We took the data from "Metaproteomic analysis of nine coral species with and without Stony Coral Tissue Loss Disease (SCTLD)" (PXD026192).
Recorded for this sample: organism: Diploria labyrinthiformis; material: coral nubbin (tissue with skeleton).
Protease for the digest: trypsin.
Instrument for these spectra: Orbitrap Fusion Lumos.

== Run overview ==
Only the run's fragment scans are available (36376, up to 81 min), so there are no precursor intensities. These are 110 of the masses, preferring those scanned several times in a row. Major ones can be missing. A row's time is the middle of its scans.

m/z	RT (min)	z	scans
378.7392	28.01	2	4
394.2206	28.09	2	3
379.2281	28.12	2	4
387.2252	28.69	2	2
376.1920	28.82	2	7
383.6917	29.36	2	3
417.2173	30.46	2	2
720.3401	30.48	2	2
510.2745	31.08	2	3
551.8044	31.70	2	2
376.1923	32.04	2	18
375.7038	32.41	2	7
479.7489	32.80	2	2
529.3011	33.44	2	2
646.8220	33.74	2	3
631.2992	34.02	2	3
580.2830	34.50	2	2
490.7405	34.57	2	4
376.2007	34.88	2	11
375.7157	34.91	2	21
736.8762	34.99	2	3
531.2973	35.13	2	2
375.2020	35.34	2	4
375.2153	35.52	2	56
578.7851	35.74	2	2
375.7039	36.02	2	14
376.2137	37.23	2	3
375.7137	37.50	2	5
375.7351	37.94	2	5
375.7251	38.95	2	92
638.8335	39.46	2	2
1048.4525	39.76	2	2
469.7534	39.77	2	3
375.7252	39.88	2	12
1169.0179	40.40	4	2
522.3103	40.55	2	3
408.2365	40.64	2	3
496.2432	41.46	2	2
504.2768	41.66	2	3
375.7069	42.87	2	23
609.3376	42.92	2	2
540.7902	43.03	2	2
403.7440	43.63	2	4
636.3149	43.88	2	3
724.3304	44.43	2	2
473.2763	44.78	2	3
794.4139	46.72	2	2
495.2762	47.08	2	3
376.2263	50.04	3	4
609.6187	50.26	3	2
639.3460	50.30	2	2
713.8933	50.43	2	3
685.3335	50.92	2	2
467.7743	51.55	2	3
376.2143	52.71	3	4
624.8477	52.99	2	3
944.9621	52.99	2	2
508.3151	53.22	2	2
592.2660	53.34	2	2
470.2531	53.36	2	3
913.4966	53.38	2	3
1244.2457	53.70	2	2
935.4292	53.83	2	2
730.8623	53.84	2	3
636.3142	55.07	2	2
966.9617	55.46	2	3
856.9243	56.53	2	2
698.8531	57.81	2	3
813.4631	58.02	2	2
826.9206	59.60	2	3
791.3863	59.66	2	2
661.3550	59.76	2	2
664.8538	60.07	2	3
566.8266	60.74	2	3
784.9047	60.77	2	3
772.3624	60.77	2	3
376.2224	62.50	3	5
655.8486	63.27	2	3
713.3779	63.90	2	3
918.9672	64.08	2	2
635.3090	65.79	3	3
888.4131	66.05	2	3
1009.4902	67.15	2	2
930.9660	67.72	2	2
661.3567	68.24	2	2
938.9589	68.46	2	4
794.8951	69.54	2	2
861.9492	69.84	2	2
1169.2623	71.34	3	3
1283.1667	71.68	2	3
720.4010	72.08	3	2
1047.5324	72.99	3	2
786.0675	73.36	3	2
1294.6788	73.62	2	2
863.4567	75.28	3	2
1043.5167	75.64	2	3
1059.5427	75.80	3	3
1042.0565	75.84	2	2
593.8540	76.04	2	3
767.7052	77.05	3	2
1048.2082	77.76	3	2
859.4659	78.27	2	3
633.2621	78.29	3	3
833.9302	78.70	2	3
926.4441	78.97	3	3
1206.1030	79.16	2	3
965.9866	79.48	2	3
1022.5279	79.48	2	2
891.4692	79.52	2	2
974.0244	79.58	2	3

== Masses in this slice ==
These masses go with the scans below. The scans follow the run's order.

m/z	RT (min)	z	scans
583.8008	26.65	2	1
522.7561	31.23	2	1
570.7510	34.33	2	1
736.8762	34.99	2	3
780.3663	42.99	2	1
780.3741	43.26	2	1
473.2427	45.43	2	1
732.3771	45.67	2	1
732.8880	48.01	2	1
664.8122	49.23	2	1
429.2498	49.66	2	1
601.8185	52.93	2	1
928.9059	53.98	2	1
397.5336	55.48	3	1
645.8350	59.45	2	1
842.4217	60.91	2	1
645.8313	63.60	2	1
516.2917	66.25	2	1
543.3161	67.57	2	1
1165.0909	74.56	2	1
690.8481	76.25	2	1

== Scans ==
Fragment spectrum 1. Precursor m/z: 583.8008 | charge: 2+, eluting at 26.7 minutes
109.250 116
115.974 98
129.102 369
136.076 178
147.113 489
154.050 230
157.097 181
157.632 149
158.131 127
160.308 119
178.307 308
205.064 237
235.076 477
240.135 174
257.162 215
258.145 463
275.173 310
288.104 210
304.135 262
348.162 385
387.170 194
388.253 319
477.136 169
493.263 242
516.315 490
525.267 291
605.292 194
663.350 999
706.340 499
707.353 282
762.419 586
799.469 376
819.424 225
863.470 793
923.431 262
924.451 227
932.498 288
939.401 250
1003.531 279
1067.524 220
Matched peaks: 129.102: a2+, 147.113: y1+, 157.097: b2+, 205.064: internal GM[Oxidation], 240.135: b3-CH4SO+, 257.162: y2-H2O+, 258.145: y2-NH3+, 275.173: y2+, 304.135: b3+, 387.170: b4-H2O+, 388.253: y3+, 516.315: y5+, 663.350: y6+, 762.419: y7+, 799.469: y8-CH4SO+, 863.470: y8+, 1003.531: y10-CH4SO+, 1067.524: y10+
Suggested sequence: VGM[Oxidation]TVM[Oxidation]GAIQK
Match confidence: 99%

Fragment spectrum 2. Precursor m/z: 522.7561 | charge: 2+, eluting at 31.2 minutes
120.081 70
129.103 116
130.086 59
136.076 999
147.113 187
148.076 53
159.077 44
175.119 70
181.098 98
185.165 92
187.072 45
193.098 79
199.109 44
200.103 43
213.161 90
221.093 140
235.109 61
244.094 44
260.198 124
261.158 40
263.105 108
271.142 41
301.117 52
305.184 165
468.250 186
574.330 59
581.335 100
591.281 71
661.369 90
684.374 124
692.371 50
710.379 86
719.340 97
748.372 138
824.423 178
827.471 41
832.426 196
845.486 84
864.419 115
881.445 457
Matched peaks: 129.103: y1-H2O+, 130.086: y1-NH3+, 136.076: imm. Y, 147.113: y1+, 159.077: internal GT, 193.098: a2+, 221.093: b2+, 244.094: internal NE, 301.117: internal GNE, 305.184: y3+, 468.250: y4+, 581.335: y5+, 692.371: y6-H2O+, 710.379: y6+, 824.423: y7+, 864.419: y8-NH3+, 881.445: y8+
Suggested sequence: YGNELYGTK
Match confidence: 99%

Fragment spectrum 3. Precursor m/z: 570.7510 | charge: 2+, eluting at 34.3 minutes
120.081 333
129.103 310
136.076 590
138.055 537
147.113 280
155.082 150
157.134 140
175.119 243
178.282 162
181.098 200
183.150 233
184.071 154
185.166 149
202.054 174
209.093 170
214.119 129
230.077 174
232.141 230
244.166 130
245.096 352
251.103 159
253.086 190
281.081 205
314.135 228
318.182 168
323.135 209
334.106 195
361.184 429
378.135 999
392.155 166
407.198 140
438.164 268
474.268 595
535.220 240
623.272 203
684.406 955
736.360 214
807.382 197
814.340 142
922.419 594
Matched peaks: 129.103: y1-H2O+, 147.113: y1+, 155.082: b2-CH4SO+, 334.106: b3+, 407.198: y3+, 623.272: y5+, 736.360: y6+, 807.382: y7+, 922.419: y8+
Suggested sequence: AM[Oxidation]DALSEMEK
Match confidence: 99%

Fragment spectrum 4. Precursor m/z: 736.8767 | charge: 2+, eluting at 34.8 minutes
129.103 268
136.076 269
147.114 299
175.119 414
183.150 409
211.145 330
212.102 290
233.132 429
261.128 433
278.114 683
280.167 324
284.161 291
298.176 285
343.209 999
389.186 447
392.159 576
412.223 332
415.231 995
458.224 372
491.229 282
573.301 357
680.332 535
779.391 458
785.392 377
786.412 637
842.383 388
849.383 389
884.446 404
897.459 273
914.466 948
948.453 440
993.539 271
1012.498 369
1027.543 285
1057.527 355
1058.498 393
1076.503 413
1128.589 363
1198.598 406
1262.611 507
Matched peaks: 129.103: y1-H2O+, 147.114: y1+, 183.150: a2+, 211.145: b2+, 280.167: b3-H2O+, 284.161: internal PSV, 298.176: b3+, 412.223: internal PSVQ, 415.231: y4+, 573.301: y6+, 680.332: y13++, 849.383: y8+, 884.446: y9-CH4SO+, 948.453: y9+, 1076.503: y10+, 1262.611: y12+
Suggested sequence: LPSVQVM[Oxidation]EGTPNGK
Match confidence: 99%

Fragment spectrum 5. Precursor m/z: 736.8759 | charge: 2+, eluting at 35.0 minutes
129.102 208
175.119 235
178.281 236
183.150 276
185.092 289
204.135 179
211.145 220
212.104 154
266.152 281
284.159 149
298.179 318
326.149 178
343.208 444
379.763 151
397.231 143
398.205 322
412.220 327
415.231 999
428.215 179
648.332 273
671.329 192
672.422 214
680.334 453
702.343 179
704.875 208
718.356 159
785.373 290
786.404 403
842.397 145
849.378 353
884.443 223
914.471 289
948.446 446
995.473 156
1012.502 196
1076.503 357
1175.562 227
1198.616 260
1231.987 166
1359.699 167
Same precursor as scan 4 and at about the same time. Recurring here: scan 4's b2+, b3+, y4+, y8+, y9+, y10+ and y13++.
Matched peaks: 129.102: y1-H2O+, 183.150: a2+, 185.092: internal PS, 204.135: y2+, 211.145: b2+, 212.104: internal PN, 266.152: internal PSV-H2O, 284.159: internal PSV, 298.179: b3+, 398.205: y4-NH3+, 412.220: internal PSVQ, 415.231: y4+, 648.332: y13-CH4SO++, 671.329: y13-H2O++, 680.334: y13++, 702.343: y7+, 704.875: p-CH4SO++, 849.378: y8+, 884.443: y9-CH4SO+, 948.446: y9+, 1012.502: y10-CH4SO+, 1076.503: y10+, 1198.616: y12-CH4SO+
Suggested sequence: LPSVQVM[Oxidation]EGTPNGK
Match confidence: 99%

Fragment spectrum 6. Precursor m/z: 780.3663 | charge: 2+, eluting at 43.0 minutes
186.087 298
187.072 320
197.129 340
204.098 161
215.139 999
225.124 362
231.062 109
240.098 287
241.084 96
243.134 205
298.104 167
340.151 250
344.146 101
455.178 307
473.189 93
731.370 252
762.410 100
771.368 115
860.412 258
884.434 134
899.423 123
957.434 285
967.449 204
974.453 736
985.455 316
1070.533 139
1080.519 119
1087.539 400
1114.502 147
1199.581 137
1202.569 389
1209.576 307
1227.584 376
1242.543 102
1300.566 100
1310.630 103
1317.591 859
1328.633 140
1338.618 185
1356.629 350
Matched peaks: 186.087: y2-H2O+, 187.072: y2-NH3+, 204.098: y2+, 215.139: a2+, 225.124: b2-H2O+, 231.062: internal DD, 243.134: b2+, 340.151: b3-H2O+, 344.146: internal LDD, 455.178: b4-H2O+, 473.189: b4+, 731.370: y6+, 860.412: y7+, 957.434: y8-NH3+, 967.449: b8-H2O+, 974.453: y8+, 985.455: b8+, 1087.539: y9+, 1202.569: y10+, 1209.576: b10-H2O+, 1227.584: b10+, 1300.566: y11-NH3+, 1317.591: y11+, 1328.633: a11+, 1338.618: b11-H2O+, 1356.629: b11+
Suggested sequence: ELDDLNERLEEQG
Match confidence: 99%

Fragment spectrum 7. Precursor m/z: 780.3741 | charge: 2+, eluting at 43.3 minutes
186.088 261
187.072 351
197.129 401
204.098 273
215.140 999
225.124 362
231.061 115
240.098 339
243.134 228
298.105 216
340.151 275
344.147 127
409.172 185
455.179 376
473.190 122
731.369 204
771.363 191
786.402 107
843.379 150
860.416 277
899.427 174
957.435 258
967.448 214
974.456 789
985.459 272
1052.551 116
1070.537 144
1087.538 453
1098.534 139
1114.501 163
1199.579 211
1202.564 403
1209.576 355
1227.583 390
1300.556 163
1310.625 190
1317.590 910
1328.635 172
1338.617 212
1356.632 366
The same precursor as scan 6 and at about the same time. Shared peaks include that scan's b11+, y2+, y6+, y7+, y8+, y9+, y10+ and y11+.
Matched peaks: 186.088: y2-H2O+, 187.072: y2-NH3+, 204.098: y2+, 215.140: a2+, 225.124: b2-H2O+, 231.061: internal DD, 243.134: b2+, 340.151: b3-H2O+, 344.147: internal LDD, 455.179: b4-H2O+, 473.190: b4+, 731.369: y6+, 771.363: p-H2O++, 843.379: y7-NH3+, 860.416: y7+, 957.435: y8-NH3+, 967.448: b8-H2O+, 974.456: y8+, 985.459: b8+, 1087.538: y9+, 1098.534: b9+, 1202.564: y10+, 1209.576: b10-H2O+, 1227.583: b10+, 1300.556: y11-NH3+, 1317.590: y11+, 1328.635: a11+, 1338.617: b11-H2O+, 1356.632: b11+
Suggested sequence: ELDDLNERLEEQG
Match confidence: 99%

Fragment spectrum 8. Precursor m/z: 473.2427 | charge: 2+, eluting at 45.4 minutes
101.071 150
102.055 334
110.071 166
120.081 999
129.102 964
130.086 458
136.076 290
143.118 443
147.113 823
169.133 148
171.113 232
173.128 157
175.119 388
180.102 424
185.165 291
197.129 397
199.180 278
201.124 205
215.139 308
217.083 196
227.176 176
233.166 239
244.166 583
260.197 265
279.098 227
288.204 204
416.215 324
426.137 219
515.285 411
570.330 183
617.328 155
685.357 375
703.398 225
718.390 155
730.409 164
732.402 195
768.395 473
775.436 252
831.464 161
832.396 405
Matched peaks: 120.081: imm. F, 129.102: y1-H2O+, 130.086: y1-NH3+, 136.076: imm. Y, 147.113: y1+, 197.129: b2-CH4SO+, 260.197: y2+, 426.137: internal M[Oxidation]DY, 570.330: y4+, 685.357: y5+, 768.395: y6-CH4SO+, 832.396: y6+
Suggested sequence: LM[Oxidation]DYFIK
Match confidence: 75%
Competing matches: IM[Oxidation]DYFIK [25%]

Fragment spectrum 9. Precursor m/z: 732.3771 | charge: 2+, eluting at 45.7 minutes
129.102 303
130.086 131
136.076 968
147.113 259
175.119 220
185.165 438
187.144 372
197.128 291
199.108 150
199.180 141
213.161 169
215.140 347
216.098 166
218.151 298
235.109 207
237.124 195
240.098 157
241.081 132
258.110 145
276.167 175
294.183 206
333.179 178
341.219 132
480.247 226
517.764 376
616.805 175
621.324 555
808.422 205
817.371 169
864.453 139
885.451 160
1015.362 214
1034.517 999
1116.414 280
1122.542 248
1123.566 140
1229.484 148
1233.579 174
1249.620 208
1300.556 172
Matched peaks: 129.102: y1-H2O+, 130.086: y1-NH3+, 147.113: y1+, 187.144: a2+, 197.128: b2-H2O+, 215.140: b2+, 218.151: y2+, 333.179: y3+, 480.247: y4+, 517.764: y9++, 808.422: y7+, 1034.517: y9+, 1249.620: y11+
Suggested sequence: LTTNPENTIFDAK
Match confidence: 99%

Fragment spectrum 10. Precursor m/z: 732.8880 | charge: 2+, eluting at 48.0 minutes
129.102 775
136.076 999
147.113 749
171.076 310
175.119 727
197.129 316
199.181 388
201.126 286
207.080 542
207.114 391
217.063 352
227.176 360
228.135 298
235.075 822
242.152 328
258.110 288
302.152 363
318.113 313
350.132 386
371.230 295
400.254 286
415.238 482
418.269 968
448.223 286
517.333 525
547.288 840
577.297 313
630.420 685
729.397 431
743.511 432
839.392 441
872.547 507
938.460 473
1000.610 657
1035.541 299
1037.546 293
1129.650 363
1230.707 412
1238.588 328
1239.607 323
Matched peaks: 129.102: y1-H2O+, 147.113: y1+, 171.076: b2-CH4SO+, 199.181: internal IL-CO, 201.126: internal VT, 207.080: a2+, 217.063: b2-H2O+, 227.176: internal IL, 235.075: b2+, 258.110: internal EQ, 318.113: b3-H2O+, 371.230: internal LVTG, 400.254: y4-H2O+, 418.269: y4+, 517.333: y5+, 630.420: y6+, 743.511: y7+, 872.547: y8+, 1000.610: y9+, 1129.650: y10+, 1230.707: y11+
Suggested sequence: M[Oxidation]STEQEILVTGIK
Match confidence: 99%

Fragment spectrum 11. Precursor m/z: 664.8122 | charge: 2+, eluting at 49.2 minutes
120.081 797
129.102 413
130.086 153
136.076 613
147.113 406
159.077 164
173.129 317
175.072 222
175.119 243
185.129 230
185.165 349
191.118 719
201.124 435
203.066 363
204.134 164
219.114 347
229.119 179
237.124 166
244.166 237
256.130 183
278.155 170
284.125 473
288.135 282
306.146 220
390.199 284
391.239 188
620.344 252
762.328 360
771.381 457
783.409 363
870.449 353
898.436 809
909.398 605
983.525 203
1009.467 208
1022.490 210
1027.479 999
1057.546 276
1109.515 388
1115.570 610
Matched peaks: 129.102: y1-H2O+, 130.086: y1-NH3+, 136.076: imm. Y, 147.113: y1+, 175.072: a2+, 203.066: b2+, 278.155: y2+, 284.125: b3-H2O+, 391.239: y3+, 620.344: y5+, 783.409: y6+, 898.436: y7+, 1009.467: y8-H2O+, 1027.479: y8+, 1109.515: y9-NH3+
Suggested sequence: DSVEDYTQLMK
Match confidence: 90%

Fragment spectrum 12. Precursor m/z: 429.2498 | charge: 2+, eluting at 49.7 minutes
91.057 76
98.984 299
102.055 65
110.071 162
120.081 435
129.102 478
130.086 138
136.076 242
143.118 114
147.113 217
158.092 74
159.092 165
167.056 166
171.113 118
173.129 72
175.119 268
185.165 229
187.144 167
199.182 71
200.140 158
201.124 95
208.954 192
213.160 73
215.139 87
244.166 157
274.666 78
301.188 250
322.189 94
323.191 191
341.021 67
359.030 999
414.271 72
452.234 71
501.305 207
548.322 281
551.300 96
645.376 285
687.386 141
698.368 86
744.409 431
Matched peaks: 129.102: y1-H2O+, 130.086: y1-NH3+, 143.118: a2+, 147.113: y1+, 159.092: imm. W, 171.113: b2+, 244.166: y2+, 301.188: y3+, 414.271: y4+, 501.305: y5+, 687.386: y6+, 744.409: y7+
Suggested sequence: IGWSIGPK
Match confidence: 99%

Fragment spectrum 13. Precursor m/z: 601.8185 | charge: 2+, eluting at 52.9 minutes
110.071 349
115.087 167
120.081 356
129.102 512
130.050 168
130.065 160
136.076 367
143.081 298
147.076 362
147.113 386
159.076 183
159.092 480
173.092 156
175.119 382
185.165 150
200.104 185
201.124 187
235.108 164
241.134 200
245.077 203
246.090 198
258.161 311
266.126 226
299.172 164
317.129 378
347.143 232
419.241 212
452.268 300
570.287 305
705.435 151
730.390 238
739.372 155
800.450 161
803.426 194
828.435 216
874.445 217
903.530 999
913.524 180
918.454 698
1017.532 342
Matched peaks: none made
Suggested sequence: unassigned

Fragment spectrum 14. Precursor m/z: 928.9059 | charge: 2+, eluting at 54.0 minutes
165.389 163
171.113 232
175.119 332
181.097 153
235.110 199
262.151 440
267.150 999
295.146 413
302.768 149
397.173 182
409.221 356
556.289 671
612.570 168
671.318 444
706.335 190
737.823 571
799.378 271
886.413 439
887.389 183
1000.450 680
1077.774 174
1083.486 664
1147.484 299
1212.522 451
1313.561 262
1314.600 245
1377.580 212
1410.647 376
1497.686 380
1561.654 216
Matched peaks: 175.119: y1+, 235.110: internal FS, 262.151: y2+, 267.150: a2+, 295.146: b2+, 409.221: y3+, 556.289: y4+, 671.318: y5+, 799.378: y6+, 886.413: y7+
Suggested sequence: FFTPTEM[Oxidation]TSQDFFSR
Match confidence: 98%

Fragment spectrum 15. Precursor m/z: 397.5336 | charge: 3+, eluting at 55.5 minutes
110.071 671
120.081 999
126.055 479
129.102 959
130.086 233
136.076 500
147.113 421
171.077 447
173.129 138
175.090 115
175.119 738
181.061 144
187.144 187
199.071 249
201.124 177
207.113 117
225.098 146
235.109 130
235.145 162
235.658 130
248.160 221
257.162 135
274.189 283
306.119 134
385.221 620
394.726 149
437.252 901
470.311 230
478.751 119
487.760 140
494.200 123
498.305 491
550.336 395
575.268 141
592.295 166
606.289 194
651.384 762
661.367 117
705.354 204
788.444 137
Matched peaks: 110.071: imm. H, 136.076: imm. Y, 175.119: y1+, 199.071: b2-H2O+, 257.162: y2-NH3+, 274.189: y2+, 394.726: y6++, 437.252: y3+, 478.751: y8-H2O++, 487.760: y8++, 550.336: y4+, 651.384: y5+, 788.444: y6+
Suggested sequence: ESGEHTIYVR
Match confidence: 99%

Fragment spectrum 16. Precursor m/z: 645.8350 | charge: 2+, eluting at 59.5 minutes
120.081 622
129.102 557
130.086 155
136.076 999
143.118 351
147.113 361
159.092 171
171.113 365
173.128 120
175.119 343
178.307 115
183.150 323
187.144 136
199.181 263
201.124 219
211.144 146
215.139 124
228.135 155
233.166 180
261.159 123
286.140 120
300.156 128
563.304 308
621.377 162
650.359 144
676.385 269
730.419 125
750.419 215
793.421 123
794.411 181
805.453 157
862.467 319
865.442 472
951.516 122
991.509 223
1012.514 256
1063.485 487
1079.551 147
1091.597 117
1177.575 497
Matched peaks: 129.102: y1-H2O+, 130.086: y1-NH3+, 143.118: a2+, 147.113: y1+, 159.092: imm. W, 171.113: b2+, 300.156: b3+, 563.304: y5+, 676.385: y6+, 862.467: y7+, 991.509: y8+, 1177.575: y10+
Suggested sequence: IGEEWITDLSK
Match confidence: 99%

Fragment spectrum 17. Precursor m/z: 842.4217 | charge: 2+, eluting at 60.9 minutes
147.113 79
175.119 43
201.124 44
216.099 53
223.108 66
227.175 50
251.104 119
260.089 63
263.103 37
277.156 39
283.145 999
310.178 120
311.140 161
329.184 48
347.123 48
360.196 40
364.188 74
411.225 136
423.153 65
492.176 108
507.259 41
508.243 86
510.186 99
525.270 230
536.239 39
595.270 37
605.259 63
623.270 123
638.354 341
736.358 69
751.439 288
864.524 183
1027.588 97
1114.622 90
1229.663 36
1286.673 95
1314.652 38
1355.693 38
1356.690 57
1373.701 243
Matched peaks: 147.113: y1+, 216.099: internal NT, 223.108: internal YS-CO, 227.175: internal II, 251.104: internal YS, 260.089: internal SGD, 277.156: internal YI, 283.145: a2+, 310.178: y2+, 311.140: b2+, 329.184: internal LNT, 347.123: internal SGDS, 364.188: internal SYI, 411.225: y3+, 423.153: internal YSGD, 507.259: y4-H2O+, 508.243: y4-NH3+, 525.270: y4+, 638.354: y5+, 751.439: y6+, 864.524: y7+, 1027.588: y8+, 1114.622: y9+, 1286.673: y11+, 1355.693: y12-H2O+, 1356.690: y12-H2O+ isotope, 1373.701: y12+
Suggested sequence: FYSGDSYIILNTYK
Match confidence: 99%

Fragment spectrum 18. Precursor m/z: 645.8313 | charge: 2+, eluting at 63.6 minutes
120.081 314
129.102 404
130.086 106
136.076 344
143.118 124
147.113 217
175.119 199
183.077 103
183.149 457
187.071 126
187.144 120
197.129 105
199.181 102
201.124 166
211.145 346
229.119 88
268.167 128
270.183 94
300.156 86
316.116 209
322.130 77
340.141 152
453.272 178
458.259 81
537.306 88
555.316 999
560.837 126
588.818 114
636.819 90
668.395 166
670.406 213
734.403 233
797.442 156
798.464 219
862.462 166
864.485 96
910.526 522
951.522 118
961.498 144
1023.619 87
Matched peaks: 175.119: y1+, 183.077: b2-H2O+, 316.116: b3+, 636.819: p-H2O++, 670.406: y5-CH4SO+, 734.403: y5+, 798.464: y6-CH4SO+, 862.462: y6+
Suggested sequence: [Acetyl]-SADLQWM[Oxidation]ILR
Match confidence: 90%

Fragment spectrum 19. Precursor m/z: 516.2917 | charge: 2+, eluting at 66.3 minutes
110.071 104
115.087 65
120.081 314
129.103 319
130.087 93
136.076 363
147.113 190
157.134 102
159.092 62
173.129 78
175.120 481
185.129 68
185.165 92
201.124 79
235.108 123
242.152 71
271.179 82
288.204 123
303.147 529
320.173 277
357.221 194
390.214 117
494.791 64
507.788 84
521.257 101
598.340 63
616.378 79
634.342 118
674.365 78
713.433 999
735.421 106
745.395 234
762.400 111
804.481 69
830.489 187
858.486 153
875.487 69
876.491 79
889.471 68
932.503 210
Matched peaks: 129.103: a2+, 130.087: y1-NH3+, 147.113: y1+, 159.092: imm. W, 390.214: y3+, 521.257: y4+, 634.342: y5+, 762.400: y6+, 875.487: y7+, 932.503: y8+
Suggested sequence: VGLQLMGWK
Match confidence: 99%

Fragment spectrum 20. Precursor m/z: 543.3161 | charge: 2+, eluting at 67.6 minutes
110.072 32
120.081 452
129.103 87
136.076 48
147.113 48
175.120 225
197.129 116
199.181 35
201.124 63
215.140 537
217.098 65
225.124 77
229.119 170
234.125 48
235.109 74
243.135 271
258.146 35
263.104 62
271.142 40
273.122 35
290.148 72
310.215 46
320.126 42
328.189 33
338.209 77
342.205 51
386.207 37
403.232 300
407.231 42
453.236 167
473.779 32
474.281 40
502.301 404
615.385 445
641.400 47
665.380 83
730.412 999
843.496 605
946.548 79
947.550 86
Matched peaks: 175.120: y1+, 201.124: internal ID-CO, 215.140: a2+, 225.124: b2-H2O+, 229.119: internal ID, 243.135: b2+, 273.122: y2-NH3+, 290.148: y2+, 328.189: internal DIV, 338.209: b3-H2O+, 342.205: internal LID, 386.207: y3-NH3+, 403.232: y3+, 453.236: b4-H2O+, 502.301: y4+, 615.385: y5+, 730.412: y6+, 843.496: y7+
Suggested sequence: ELIDIVLDR
Match confidence: 50%
Competing matches: EIIDLVLDR [50%]

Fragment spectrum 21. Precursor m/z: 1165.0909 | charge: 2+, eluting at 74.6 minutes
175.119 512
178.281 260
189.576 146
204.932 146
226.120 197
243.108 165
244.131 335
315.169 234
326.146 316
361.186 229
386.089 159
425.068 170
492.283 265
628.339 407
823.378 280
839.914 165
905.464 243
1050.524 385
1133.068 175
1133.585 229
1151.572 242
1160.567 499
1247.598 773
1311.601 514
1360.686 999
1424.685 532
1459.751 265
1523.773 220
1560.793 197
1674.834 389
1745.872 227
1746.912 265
Matched peaks: 175.119: y1+, 226.120: b2-H2O+, 244.131: b2+, 315.169: internal NTV, 361.186: y3+, 628.339: y6+, 905.464: b8+, 1311.601: y13+, 1424.685: y14+, 1523.773: y15+
Suggested sequence: KDLYANTVLSGGSTMYPGIADR
Match confidence: 50%
Competing matches: KDLYANTVLSGGSTM[Oxidation]FPGIADR [40%]

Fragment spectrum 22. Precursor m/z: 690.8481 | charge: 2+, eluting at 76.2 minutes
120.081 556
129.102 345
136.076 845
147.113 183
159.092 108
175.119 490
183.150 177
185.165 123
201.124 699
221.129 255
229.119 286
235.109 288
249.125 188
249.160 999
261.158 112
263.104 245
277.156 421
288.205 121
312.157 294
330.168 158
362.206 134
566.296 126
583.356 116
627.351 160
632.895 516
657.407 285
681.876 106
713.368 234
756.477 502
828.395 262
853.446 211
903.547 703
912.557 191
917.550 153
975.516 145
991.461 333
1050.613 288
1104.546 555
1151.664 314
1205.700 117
Matched peaks: 120.081: imm. F, 129.102: y1-H2O+, 136.076: imm. Y, 147.113: y1+, 249.160: a2+, 261.158: y2+, 277.156: b2+, 362.206: y3+, 566.296: y5+, 713.368: y6+, 828.395: y7+, 991.461: y8+, 1104.546: y9+
Suggested sequence: YILYDFGFTNK
Match confidence: 99%

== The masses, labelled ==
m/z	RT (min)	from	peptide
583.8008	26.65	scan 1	VGM[Oxidation]TVM[Oxidation]GAIQK
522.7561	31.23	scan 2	YGNELYGTK
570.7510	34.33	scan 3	AM[Oxidation]DALSEMEK
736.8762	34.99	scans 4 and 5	LPSVQVM[Oxidation]EGTPNGK
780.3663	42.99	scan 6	ELDDLNERLEEQG
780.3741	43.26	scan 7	ELDDLNERLEEQG
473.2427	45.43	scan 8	LM[Oxidation]DYFIK (I or L uncertain)
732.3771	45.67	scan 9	LTTNPENTIFDAK
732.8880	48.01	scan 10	M[Oxidation]STEQEILVTGIK
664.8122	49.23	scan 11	DSVEDYTQLMK
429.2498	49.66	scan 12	IGWSIGPK
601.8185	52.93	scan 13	unknown
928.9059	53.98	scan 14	FFTPTEM[Oxidation]TSQDFFSR
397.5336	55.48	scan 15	ESGEHTIYVR
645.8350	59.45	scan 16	IGEEWITDLSK
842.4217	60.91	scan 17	FYSGDSYIILNTYK
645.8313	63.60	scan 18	[Acetyl]-SADLQWM[Oxidation]ILR
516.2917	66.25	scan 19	VGLQLMGWK
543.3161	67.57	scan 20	ELIDIVLDR (I or L uncertain)
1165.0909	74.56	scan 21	KDLYANTVLSGGSTMYPGIADR (only a guess)
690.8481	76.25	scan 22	YILYDFGFTNK